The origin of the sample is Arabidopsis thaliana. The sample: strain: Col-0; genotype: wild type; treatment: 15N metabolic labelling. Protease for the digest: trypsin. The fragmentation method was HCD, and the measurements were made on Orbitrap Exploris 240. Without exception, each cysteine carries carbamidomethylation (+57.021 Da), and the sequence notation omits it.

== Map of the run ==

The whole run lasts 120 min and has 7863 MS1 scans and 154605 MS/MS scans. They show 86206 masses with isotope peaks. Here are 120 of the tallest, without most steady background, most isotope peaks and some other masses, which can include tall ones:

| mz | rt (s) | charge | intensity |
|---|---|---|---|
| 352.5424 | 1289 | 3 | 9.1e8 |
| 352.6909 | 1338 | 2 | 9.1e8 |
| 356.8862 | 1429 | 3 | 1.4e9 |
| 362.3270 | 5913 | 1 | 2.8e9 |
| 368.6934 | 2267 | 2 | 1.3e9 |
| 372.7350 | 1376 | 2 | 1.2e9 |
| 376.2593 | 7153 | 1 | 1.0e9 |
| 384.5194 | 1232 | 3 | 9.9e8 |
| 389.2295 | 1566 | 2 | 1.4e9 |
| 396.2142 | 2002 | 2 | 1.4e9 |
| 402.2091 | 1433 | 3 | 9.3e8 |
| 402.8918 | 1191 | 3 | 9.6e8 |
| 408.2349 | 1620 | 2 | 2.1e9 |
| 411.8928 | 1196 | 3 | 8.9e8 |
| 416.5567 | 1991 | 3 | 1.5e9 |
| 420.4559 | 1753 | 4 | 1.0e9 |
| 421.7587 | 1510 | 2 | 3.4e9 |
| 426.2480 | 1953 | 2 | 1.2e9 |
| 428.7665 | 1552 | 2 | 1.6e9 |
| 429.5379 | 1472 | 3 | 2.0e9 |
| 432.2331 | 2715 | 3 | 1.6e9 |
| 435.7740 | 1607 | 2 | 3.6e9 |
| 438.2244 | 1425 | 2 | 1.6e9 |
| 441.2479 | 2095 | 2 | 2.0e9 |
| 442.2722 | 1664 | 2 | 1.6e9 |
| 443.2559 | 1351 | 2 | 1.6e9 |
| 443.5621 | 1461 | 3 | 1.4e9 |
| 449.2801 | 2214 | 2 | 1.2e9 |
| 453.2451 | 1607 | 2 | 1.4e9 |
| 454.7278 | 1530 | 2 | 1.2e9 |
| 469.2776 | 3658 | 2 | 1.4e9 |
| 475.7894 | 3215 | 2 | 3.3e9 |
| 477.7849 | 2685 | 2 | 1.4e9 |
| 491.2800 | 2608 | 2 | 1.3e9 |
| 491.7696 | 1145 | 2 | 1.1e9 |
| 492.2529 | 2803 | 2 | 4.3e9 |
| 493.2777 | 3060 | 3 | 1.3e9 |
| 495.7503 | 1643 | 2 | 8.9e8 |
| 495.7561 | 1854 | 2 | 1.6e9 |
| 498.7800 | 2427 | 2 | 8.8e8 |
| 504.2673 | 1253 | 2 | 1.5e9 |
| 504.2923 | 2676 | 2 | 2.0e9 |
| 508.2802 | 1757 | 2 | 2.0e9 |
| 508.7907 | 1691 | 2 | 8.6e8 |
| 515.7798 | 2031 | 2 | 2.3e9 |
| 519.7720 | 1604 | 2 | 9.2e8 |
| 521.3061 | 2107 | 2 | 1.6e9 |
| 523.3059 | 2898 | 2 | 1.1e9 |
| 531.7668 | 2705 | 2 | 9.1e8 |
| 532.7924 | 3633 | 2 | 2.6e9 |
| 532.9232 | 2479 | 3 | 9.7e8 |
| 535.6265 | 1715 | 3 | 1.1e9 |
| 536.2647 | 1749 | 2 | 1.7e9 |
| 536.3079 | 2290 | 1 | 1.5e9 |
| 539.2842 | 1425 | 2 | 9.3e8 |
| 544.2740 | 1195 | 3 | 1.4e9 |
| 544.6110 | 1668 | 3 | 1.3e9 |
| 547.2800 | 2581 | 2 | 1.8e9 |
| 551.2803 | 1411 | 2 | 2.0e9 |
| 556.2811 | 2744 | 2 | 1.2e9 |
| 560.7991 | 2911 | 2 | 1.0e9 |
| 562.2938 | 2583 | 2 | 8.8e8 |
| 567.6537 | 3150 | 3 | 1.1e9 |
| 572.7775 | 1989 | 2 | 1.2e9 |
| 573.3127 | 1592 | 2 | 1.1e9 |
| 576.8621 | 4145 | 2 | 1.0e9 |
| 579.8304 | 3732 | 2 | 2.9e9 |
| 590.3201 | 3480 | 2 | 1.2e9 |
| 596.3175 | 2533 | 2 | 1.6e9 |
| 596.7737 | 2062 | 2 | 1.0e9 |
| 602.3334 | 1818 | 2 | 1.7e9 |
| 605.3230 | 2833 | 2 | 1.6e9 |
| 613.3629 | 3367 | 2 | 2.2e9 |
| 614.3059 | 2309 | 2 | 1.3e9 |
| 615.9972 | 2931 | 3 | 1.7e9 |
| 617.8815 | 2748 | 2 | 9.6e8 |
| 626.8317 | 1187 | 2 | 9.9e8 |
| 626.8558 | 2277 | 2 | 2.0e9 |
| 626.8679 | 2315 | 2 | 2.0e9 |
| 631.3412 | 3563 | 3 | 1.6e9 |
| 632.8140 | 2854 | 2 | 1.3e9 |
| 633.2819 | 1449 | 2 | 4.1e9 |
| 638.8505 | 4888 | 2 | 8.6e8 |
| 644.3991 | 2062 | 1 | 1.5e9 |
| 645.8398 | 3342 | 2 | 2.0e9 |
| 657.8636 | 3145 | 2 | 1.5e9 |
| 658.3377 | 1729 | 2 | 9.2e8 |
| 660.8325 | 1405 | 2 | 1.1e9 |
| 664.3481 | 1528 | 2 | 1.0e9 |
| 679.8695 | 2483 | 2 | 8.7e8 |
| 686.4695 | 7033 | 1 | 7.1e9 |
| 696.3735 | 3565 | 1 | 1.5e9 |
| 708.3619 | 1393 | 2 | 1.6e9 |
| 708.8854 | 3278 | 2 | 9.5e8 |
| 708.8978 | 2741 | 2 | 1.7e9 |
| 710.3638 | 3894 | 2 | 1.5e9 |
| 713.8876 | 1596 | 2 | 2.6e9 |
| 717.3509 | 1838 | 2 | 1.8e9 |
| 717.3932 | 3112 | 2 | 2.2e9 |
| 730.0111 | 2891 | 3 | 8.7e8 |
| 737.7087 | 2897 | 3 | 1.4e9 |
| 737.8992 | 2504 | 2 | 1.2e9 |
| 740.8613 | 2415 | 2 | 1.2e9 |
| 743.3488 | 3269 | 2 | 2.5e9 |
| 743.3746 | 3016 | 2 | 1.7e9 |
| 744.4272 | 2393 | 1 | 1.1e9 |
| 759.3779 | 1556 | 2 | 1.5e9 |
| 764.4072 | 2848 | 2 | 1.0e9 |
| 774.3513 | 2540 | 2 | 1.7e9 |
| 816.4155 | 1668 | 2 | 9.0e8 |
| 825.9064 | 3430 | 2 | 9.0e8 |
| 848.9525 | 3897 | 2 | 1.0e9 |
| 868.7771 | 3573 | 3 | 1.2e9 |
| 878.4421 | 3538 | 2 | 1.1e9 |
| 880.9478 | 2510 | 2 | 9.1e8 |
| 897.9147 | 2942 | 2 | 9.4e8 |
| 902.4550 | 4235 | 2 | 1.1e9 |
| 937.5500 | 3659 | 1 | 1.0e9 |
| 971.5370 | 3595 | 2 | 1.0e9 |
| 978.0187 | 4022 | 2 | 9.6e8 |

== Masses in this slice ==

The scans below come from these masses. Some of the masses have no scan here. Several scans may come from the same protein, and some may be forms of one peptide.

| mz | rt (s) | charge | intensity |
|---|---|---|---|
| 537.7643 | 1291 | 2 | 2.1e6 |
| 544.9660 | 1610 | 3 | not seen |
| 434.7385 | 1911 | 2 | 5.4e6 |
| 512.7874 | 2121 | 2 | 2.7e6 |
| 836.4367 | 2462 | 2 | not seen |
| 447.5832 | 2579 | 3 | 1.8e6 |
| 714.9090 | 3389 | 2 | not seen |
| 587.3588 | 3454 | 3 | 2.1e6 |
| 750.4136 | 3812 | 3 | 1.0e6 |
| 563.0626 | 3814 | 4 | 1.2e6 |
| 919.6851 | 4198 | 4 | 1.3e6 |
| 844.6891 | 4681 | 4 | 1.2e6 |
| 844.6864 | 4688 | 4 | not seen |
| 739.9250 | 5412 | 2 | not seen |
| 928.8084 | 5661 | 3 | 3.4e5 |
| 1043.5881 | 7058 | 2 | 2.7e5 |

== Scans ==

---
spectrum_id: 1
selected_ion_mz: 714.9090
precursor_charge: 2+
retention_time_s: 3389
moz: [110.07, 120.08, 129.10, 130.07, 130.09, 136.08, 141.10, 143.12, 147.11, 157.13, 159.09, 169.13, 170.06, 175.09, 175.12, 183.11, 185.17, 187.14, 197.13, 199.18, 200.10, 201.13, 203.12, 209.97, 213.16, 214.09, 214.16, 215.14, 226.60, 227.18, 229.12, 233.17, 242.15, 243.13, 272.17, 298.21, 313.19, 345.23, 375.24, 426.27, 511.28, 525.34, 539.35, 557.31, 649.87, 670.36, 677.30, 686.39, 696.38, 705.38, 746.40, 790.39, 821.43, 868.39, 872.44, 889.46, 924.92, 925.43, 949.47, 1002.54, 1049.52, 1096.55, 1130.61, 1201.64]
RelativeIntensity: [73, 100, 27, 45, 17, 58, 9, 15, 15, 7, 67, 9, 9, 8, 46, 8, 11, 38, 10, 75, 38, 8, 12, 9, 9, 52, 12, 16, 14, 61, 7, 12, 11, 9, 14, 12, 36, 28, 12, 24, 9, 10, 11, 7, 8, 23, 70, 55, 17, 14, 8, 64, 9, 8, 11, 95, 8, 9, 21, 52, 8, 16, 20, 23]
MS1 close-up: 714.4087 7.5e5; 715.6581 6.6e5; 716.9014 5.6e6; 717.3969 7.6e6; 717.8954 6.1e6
Likeliest peptide: LLAQIVIGCDGIR isolated at M+1
Assignment confidence: 0.99
From: FAD/NAD(P)-binding oxidoreductase family protein (CTF2A, Q9ZQN9)
Annotated peaks: 175.12 = y1 +R | 345.23 = y3 +GI | 677.30 = y6 +GCD | 790.39 = y7 +I | 889.46 = y8 +V | 1002.54 = y9 +I | 1130.61 = y10 +Q | 1201.64 = y11 +A | 227.18 = b2 +LL | 298.21 = b3 +A | 426.27 = b4 +Q | 539.35 = b5 +I | 872.44 = y8-NH3 | 199.18 = a2 | 313.19 = int(LAQ)

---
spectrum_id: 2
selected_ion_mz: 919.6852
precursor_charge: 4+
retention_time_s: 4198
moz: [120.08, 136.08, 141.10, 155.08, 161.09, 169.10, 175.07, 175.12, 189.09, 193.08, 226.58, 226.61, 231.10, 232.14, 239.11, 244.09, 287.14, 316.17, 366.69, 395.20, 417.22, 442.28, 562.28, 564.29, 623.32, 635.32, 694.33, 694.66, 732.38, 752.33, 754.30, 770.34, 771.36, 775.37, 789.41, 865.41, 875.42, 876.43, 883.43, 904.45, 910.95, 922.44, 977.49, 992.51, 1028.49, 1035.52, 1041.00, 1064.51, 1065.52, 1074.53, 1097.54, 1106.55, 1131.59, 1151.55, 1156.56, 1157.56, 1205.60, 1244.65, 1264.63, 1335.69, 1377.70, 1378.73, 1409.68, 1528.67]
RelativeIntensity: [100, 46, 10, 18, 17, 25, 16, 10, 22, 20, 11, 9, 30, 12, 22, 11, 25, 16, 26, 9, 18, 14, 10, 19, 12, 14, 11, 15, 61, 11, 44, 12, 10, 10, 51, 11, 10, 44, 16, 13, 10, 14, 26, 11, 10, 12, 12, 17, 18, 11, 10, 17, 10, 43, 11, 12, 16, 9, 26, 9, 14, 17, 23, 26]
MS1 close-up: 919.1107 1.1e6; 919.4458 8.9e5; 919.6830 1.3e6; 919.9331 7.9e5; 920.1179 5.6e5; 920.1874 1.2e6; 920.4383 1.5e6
Likeliest peptide: THVGIDPDAHIDLHELGMELCSEALEETVTSEK
Assignment confidence: 0.90
From: Protein CLMP1 (CLMP1, O48802)
Annotated peaks: 922.44 = y8 | 1035.52 = y9 +L | 1106.55 = y10 +A | 239.11 = b2 +TH | 395.20 = b4 +VG | 623.32 = b6 +ID | 1156.56 = b11 | 910.95 = b17²⁺ | 1041.00 = b19²⁺ +ME | 694.33 = b19³⁺ | 1097.54 = b20²⁺ +L | 694.66 = b19³⁺ isotope | 1157.56 = b11 isotope

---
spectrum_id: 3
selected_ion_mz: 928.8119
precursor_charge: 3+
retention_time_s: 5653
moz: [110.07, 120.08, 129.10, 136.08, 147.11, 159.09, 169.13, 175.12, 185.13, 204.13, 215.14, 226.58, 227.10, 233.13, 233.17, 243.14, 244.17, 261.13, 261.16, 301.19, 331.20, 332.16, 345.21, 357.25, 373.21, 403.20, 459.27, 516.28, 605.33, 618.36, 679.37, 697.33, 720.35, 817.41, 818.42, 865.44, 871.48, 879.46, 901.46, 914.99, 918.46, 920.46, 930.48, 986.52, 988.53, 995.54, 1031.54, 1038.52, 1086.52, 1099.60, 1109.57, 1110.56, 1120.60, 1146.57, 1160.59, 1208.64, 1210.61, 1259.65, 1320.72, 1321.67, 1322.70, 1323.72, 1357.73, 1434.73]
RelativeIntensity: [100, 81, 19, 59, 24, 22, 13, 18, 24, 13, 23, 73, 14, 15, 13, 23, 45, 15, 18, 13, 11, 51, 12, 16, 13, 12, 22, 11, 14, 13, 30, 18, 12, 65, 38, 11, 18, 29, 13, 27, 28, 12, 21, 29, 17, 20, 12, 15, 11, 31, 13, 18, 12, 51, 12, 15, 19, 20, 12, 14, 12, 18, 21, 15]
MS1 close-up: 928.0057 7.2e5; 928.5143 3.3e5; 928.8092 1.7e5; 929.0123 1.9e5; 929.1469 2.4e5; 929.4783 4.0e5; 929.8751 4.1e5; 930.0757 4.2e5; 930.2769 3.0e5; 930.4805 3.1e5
Likeliest peptide: ELVSTWPEDLQNLIDLTPDETISR
Assignment confidence: 0.90
From: FAD/NAD(P)-binding oxidoreductase family protein (CTF2A, Q9ZQN9)
Annotated peaks: 175.12 = y1 +R | 605.33 = y5 | 720.35 = y6 +D | 817.41 = y7 +P | 918.46 = y8 +T | 1031.54 = y9 +L | 1146.57 = y10 +D | 1259.65 = y11 +I | 243.14 = b2 +EL | 215.14 = a2 | 159.09 = immonium W

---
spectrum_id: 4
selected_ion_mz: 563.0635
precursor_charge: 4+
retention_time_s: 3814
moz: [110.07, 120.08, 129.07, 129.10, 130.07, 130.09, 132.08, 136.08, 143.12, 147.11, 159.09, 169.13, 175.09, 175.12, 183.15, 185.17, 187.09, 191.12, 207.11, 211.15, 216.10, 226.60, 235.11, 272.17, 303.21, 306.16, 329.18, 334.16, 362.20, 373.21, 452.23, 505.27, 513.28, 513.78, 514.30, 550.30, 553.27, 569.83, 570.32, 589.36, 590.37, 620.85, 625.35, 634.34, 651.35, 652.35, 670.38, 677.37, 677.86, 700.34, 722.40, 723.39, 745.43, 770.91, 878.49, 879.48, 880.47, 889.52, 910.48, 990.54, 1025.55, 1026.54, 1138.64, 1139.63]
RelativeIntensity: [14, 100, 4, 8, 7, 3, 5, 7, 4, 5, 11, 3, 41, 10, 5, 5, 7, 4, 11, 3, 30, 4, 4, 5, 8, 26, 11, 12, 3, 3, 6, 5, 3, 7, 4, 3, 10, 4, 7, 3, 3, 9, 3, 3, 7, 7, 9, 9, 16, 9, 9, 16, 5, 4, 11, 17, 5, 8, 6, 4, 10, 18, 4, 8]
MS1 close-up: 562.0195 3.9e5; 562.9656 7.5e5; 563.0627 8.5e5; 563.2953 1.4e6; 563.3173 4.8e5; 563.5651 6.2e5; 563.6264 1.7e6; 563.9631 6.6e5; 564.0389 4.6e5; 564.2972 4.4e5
Likeliest peptide: AGDLVHQIGVHIVPIFTNYR
Assignment confidence: 0.90
From: Myrosinase-binding protein 1 (MBP1, O65187)
Annotated peaks: 175.12 = y1 +R | 452.23 = y3 +NY | 553.27 = y4 +T | 700.34 = y5 +F | 910.48 = y7 +PI | 505.27 = y8²⁺ +V | 129.07 = b2 +AG | 990.54 = b10 | 620.85 = b12²⁺ +HI | 670.38 = b13²⁺ +V | 216.10 = a3 | 110.07 = immonium H | 120.08 = immonium F | 136.08 = immonium Y
Probably mixed in: FWSQIFGVAFSNKR (3+), giving 303.21 = y2 | 334.16 = b2 | 651.35 = y5 | 722.40 = y6 | 878.49 = y8 | 1025.55 = y9 | 1138.64 = y10

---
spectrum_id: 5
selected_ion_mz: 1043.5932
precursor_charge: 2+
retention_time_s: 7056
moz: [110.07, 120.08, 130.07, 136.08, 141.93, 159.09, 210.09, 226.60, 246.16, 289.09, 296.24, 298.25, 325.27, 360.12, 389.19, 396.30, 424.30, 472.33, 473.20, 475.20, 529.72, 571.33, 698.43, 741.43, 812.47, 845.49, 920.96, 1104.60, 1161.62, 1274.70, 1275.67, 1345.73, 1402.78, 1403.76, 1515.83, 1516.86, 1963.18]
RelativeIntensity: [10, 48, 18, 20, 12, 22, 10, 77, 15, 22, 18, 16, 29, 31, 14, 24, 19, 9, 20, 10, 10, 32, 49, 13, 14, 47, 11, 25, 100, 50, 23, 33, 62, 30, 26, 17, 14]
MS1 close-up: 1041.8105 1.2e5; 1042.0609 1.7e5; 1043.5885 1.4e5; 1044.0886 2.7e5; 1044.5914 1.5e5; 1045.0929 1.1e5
Likeliest peptide: IVRCLVSFEGINLNPINK
Assignment confidence: 0.65
From: PGG domain-containing protein (At2g31820, A0A178VYC8), if the peptide is right
Annotated peaks: 698.43 = y6 | 812.47 = y7 +N | 1345.73 = y12 | 1104.60 = b9 | 1161.62 = b10 +G | 1274.70 = b11 +I | 120.08 = immonium F

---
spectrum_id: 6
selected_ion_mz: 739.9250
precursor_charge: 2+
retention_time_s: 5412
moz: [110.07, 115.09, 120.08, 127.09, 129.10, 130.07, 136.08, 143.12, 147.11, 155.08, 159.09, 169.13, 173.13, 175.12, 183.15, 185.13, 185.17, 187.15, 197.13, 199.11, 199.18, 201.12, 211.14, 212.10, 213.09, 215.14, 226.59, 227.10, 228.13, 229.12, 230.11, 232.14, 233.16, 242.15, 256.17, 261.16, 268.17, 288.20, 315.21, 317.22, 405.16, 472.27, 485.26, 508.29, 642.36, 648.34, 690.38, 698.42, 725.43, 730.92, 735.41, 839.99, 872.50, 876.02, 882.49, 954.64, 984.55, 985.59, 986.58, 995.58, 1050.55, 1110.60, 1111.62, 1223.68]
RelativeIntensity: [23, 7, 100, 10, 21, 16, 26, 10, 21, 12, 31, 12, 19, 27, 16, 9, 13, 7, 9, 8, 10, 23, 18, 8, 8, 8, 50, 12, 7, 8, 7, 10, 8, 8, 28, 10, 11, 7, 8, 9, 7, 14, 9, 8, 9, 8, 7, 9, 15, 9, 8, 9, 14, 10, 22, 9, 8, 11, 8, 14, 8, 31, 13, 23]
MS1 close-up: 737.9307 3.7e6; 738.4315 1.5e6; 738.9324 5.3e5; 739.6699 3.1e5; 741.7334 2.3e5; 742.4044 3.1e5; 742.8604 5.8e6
Likeliest peptide: AAIIDLFNLYLGR
Assignment confidence: 0.99
From: Mediator of RNA polymerase II transcription subunit 23 (MED23, F4I4P3)
Annotated peaks: 175.12 = y1 +R | 232.14 = y2 +G | 508.29 = y4 +YL | 735.41 = y6 +NL | 882.49 = y7 +F | 995.58 = y8 +L | 1110.60 = y9 +D | 1223.68 = y10 +I | 256.17 = b3 +AAI | 115.09 = a2 | 730.92 = p-H2O²⁺ | 120.08 = immonium F | 136.08 = immonium Y

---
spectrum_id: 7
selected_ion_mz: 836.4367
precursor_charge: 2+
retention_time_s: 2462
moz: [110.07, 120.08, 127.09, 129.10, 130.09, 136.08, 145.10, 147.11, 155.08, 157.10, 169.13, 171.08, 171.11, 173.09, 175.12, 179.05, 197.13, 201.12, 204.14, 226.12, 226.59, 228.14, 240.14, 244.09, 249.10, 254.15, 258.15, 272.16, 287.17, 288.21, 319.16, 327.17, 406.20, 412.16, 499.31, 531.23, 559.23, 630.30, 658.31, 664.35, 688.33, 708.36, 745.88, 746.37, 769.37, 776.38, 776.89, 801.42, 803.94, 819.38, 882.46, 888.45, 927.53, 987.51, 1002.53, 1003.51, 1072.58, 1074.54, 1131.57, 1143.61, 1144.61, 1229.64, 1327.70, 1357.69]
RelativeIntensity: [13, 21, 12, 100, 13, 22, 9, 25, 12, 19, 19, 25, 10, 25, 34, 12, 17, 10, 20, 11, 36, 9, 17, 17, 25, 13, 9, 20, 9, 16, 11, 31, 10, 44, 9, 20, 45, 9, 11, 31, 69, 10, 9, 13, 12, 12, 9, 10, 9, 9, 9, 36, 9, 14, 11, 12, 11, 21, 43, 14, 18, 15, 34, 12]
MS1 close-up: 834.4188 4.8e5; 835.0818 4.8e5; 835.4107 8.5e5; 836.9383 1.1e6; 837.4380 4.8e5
Likeliest peptide: GVTSPVGSVSLPNASN(deam)GK
Assignment confidence: 0.98
From: Protein CLMP1 (CLMP1, O48802)
Annotated peaks: 147.11 = y1 +K | 204.14 = y2 +G | 319.16 = y3 +N(deam) | 688.33 = y7 | 801.42 = y8 +L | 888.45 = y9 +S | 987.51 = y10 +V | 1074.54 = y11 +S | 1131.57 = y12 +G | 1327.70 = y14 +PV | 664.35 = y14²⁺ | 157.10 = b2 +GV | 258.15 = b3 +T | 130.09 = y1-NH3 | 240.14 = b3-H2O | 327.17 = b4-H2O | 129.10 = a2 | 169.13 = int(PV-CO) | 197.13 = int(PV) | 201.12 = int(VT) | 254.15 = int(PVG)

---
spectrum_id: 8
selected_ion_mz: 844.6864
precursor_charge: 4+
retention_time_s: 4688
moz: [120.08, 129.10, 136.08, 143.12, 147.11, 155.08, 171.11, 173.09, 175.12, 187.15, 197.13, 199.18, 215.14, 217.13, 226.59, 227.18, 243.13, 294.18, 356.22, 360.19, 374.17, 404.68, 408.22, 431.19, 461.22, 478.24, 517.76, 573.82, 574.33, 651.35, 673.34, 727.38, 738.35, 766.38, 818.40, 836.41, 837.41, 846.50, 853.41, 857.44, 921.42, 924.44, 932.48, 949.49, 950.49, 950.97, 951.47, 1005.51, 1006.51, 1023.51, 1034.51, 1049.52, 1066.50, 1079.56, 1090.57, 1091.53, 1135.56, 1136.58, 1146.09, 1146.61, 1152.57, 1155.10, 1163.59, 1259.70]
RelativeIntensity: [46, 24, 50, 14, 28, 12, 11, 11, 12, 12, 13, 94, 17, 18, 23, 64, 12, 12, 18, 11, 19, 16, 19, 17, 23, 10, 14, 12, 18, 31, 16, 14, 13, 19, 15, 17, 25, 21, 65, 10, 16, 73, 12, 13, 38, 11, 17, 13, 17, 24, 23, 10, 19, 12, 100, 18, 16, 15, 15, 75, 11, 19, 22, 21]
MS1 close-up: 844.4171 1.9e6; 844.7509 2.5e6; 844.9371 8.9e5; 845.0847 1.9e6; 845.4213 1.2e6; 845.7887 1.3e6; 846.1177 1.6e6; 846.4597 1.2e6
Likeliest peptide: no confident match

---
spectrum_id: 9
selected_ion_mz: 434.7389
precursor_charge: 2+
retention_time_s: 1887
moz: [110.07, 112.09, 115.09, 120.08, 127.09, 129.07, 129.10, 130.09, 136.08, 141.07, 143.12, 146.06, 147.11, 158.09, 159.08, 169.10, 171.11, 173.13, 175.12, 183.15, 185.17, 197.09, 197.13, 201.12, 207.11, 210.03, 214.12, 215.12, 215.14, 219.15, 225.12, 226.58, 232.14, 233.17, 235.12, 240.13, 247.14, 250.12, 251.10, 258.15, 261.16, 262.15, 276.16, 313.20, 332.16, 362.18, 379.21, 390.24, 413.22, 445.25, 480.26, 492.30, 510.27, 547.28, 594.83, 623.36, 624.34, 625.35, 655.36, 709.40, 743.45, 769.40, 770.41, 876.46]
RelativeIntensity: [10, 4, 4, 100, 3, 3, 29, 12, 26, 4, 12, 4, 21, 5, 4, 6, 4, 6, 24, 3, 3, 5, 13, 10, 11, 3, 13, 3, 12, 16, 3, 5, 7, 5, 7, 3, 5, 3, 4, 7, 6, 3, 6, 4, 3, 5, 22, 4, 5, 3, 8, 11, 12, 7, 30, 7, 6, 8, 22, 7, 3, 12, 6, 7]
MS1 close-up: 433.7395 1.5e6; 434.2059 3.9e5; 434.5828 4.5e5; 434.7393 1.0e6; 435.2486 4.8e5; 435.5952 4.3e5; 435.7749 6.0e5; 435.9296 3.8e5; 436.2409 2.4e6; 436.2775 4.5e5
Likeliest peptide: VNYIFGR
Assignment confidence: 0.99
From: a variant or close relative of FAD/NAD(P)-binding oxidoreductase family protein (CTF2A, Q9ZQN9)
Annotated peaks: 175.12 = y1 +R | 232.14 = y2 +G | 379.21 = y3 +F | 492.30 = y4 +I | 655.36 = y5 +Y | 769.40 = y6 +N | 214.12 = b2 +VN | 158.09 = y1-NH3 | 215.12 = y2-NH3 | 362.18 = y3-NH3 | 197.09 = b2-NH3 | 233.17 = int(IF-CO) | 261.16 = int(IF) | 112.09 = immonium R-NH3 | 120.08 = immonium F | 136.08 = immonium Y

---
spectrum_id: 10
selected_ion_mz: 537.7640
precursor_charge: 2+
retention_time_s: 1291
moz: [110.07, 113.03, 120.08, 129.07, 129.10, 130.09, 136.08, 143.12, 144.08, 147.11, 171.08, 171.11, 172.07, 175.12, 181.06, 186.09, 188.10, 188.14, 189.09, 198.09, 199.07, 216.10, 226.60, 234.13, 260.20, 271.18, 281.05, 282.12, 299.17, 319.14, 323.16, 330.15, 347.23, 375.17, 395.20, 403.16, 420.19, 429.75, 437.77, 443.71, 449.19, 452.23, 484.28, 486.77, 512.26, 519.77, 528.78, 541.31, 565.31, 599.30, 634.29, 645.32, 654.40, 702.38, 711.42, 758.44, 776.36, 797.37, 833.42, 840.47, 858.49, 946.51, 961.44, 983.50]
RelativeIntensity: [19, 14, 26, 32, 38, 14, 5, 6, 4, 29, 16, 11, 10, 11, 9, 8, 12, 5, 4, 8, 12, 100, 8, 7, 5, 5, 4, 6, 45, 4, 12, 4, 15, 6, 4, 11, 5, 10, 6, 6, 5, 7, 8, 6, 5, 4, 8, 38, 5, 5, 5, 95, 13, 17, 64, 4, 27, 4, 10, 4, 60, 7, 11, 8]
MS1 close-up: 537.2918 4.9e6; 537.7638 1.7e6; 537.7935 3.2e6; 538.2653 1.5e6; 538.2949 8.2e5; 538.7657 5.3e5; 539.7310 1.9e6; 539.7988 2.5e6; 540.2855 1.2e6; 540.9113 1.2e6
Likeliest peptide: LGQMPVNCR
Assignment confidence: 0.99
From: Protein CLMP1 (CLMP1, O48802)
Annotated peaks: 175.12 = y1 +R | 449.19 = y3 +NC | 645.32 = y5 +PV | 323.16 = y5²⁺ | 776.36 = y6 +M | 961.44 = y8 +GQ | 171.11 = b2 +LG | 299.17 = b3 +Q | 143.12 = a2 | 271.18 = a3

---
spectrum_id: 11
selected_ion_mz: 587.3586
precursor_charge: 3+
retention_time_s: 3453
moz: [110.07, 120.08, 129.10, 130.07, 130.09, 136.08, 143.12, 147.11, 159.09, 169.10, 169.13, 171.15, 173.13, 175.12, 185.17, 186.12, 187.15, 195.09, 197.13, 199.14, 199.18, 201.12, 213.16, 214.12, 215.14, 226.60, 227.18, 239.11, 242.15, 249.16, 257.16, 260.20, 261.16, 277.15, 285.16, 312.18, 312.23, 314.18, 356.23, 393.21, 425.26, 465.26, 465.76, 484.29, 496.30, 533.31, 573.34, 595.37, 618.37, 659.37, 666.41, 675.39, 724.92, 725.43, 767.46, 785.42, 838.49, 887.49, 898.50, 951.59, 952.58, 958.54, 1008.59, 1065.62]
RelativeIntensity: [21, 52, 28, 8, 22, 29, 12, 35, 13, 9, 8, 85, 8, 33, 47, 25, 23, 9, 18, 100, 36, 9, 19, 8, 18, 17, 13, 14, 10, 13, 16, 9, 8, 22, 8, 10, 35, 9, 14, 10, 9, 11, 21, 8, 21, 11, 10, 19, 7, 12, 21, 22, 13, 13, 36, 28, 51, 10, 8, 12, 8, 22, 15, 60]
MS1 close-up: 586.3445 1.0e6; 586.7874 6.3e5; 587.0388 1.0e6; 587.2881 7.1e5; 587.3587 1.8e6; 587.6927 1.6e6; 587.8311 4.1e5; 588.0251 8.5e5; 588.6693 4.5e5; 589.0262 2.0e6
Likeliest peptide: VVIVGGGIGGLATAVALHR
Assignment confidence: 0.99
From: a variant or close relative of FAD/NAD(P)-binding oxidoreductase family protein (CTF2A, Q9ZQN9)
Annotated peaks: 175.12 = y1 +R | 312.18 = y2 +H | 425.26 = y3 +L | 496.30 = y4 +A | 595.37 = y5 +V | 666.41 = y6 +A | 767.46 = y7 +T | 838.49 = y8 +A | 1065.62 = y11 +GGL | 533.31 = y11²⁺ | 618.37 = y13²⁺ +GI | 675.39 = y15²⁺ +GG | 724.92 = y16²⁺ +V | 199.14 = b2 +VV | 312.23 = b3 +I | 171.15 = a2 | 185.17 = int(VI-CO) | 213.16 = int(VI) | 214.12 = int(VGG) | 242.15 = int(GLA) | 285.16 = int(GGGI) | 110.07 = immonium H | 725.43 = y16²⁺ isotope

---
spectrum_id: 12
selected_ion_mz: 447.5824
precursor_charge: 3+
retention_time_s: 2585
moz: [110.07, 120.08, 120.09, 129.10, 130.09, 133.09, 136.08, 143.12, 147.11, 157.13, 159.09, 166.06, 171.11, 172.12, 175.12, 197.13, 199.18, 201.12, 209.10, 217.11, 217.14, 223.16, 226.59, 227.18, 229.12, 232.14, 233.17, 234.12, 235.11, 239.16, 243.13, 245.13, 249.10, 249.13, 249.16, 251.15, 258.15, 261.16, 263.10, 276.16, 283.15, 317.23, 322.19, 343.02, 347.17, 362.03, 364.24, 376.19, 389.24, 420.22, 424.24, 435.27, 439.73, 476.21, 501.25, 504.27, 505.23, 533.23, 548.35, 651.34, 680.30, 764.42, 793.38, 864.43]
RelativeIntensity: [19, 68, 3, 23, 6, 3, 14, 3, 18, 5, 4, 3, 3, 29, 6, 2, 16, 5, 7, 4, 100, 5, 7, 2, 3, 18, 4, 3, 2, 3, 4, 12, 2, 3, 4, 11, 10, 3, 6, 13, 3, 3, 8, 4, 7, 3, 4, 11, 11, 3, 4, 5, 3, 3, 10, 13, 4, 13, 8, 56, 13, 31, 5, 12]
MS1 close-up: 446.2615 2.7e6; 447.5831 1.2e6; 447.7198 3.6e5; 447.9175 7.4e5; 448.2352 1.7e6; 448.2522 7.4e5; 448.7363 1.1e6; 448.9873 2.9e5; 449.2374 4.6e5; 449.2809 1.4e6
Likeliest peptide: IILHALFGEDGR
Assignment confidence: 0.99
From: Beta-adaptin-like protein B (BETAB-AD, Q9SUS3)
Annotated peaks: 175.12 = y1 +R | 232.14 = y2 +G | 347.17 = y3 +D | 476.21 = y4 +E | 533.23 = y5 +G | 680.30 = y6 +F | 793.38 = y7 +L | 864.43 = y8 +A | 501.25 = y9²⁺ +H | 227.18 = b2 +II | 239.16 = b4²⁺ +LH | 548.35 = b5 +A | 199.18 = a2 | 322.19 = int(LHA) | 364.24 = int(ILH) | 435.27 = int(ILHA) | 110.07 = immonium H | 120.08 = immonium F

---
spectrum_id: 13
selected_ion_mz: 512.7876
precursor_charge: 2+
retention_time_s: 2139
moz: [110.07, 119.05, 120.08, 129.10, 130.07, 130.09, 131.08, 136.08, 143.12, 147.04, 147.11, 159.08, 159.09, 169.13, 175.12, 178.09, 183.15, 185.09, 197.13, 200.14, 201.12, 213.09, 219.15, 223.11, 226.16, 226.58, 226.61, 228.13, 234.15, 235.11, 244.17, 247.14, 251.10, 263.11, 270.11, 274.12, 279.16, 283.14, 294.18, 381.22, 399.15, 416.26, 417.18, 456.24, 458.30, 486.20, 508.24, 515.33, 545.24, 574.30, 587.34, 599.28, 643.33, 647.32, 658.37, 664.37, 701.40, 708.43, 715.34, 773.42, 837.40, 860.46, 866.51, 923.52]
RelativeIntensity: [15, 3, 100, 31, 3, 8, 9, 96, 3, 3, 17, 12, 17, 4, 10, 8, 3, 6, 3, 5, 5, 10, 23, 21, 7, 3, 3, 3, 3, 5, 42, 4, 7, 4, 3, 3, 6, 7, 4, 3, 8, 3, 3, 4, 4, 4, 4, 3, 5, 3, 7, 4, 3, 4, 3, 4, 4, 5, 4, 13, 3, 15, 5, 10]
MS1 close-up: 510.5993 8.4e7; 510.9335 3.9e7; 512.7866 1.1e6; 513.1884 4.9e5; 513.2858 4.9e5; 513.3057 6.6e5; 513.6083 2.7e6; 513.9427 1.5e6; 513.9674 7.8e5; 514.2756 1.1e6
Likeliest peptide: TGGTSLTLFK
Assignment confidence: 0.99
From: FAD/NAD(P)-binding oxidoreductase family protein (CTF2A, Q9ZQN9)
Annotated peaks: 147.11 = y1 +K | 294.18 = y2 +F | 708.43 = y6 | 923.52 = y9 +GGT | 159.08 = b2 +TG | 129.10 = y1-H2O | 130.09 = y1-NH3 | 860.46 = b9-H2O | 131.08 = a2 | 120.08 = immonium F

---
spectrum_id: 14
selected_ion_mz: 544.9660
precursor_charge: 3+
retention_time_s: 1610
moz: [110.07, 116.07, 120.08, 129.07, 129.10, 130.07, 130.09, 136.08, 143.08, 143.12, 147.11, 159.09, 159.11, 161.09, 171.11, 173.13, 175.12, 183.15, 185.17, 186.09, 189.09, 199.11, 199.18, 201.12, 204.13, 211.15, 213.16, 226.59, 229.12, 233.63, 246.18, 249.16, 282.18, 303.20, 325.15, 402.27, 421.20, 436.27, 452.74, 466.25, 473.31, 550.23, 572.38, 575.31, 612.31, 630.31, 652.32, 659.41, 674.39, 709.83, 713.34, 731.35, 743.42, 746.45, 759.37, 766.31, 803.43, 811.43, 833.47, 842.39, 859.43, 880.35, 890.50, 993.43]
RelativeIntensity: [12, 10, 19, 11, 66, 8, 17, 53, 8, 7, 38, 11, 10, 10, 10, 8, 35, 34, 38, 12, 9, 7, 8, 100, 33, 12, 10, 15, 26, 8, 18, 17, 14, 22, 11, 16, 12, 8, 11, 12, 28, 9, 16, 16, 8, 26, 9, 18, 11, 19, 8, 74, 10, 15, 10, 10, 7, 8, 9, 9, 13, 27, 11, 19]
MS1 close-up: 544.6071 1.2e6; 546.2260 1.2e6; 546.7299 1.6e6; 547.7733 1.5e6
Likeliest peptide: GSKVEELGSSSVAVVGK
Assignment confidence: 0.99
From: Protein CLMP1 (CLMP1, O48802)
Annotated peaks: 147.11 = y1 +K | 204.13 = y2 +G | 303.20 = y3 +V | 402.27 = y4 +V | 473.31 = y5 +A | 572.38 = y6 +V | 659.41 = y7 +S | 746.45 = y8 +S | 890.50 = y10 +GS | 630.31 = b6 | 129.10 = y1-H2O | 130.09 = y1-NH3

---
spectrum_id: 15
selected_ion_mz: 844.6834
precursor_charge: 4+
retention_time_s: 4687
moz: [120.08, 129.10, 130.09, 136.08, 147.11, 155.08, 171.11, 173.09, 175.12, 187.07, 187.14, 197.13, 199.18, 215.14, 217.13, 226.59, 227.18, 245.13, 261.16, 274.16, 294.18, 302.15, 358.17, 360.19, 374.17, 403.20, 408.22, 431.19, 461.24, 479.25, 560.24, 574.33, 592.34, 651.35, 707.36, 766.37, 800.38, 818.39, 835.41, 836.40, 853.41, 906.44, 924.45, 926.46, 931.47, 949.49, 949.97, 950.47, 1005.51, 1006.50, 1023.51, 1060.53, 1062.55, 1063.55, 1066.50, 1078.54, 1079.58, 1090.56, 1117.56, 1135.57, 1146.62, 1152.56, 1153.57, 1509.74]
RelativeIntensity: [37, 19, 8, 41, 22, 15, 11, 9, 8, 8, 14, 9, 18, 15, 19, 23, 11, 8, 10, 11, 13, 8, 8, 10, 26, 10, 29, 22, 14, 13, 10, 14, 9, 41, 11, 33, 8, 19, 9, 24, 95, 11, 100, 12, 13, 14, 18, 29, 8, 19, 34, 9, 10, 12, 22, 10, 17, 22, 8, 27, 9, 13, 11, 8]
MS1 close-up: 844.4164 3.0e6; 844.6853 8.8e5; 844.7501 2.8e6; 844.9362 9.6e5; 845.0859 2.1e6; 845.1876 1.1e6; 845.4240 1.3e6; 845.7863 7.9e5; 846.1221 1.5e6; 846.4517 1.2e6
Likeliest peptide: EKYEQALSIKPDFYEGLLALGQQQFEMAK isolated at M+1
Assignment confidence: 0.60
From: Protein CLMP1 (CLMP1, O48802), if the peptide is right
Annotated peaks: 147.11 = y1 +K | 1066.50 = y9 | 1062.55 = b9 | 949.97 = b16²⁺ | 1006.50 = b17²⁺ +L | 129.10 = y1-H2O | 130.09 = y1-NH3 | 403.20 = b3-H2O | 120.08 = immonium F | 136.08 = immonium Y | 950.47 = b16²⁺ isotope | 1063.55 = b9 isotope

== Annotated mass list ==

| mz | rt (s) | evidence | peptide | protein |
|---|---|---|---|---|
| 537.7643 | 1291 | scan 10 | LGQMPVNCR | CLMP1 |
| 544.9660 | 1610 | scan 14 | GSKVEELGSSSVAVVGK | CLMP1 |
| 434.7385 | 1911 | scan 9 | VNYIFGR | a variant or close relative of CTF2A |
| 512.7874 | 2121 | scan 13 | TGGTSLTLFK | CTF2A |
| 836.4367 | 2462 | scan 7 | GVTSPVGSVSLPNASN(deam)GK | CLMP1 |
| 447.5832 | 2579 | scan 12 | IILHALFGEDGR | BETAB-AD |
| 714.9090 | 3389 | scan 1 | LLAQIVIGCDGIR isolated at M+1 | CTF2A |
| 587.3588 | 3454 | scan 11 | VVIVGGGIGGLATAVALHR | a variant or close relative of CTF2A |
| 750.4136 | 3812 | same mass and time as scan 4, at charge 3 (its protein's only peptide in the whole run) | AGDLVHQIGVHIVPIFTNYR | MBP1 (rests on one peptide) |
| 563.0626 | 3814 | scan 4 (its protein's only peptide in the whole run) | AGDLVHQIGVHIVPIFTNYR | MBP1 (rests on one peptide) |
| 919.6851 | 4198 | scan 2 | THVGIDPDAHIDLHELGMELCSEALEETVTSEK | CLMP1 |
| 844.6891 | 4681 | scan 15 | EKYEQALSIKPDFYEGLLALGQQQFEMAK isolated at M+1 (uncertain) | CLMP1, if the peptide is right |
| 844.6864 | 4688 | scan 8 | unassigned | - |
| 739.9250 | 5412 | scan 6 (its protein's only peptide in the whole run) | AAIIDLFNLYLGR | MED23 (rests on one peptide) |
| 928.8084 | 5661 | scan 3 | ELVSTWPEDLQNLIDLTPDETISR | CTF2A |
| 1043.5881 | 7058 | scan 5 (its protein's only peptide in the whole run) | IVRCLVSFEGINLNPINK (uncertain) | PGG domain-containing protein (A0A178VYC8), if the peptide is right (rests on one peptide) |

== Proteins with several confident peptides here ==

- Scans 1, 3, 9, 11 and 13: 5 peptides of FAD/NAD(P)-binding oxidoreductase family protein (CTF2A, Q9ZQN9) or of its close relatives.
- Scans 2, 7, 10 and 14: 4 peptides of Protein CLMP1 (CLMP1, O48802). These scans cover residues 213-230, 266-282, 303-311 and 460-492 of its 751 residues. Scan 15 may belong here too.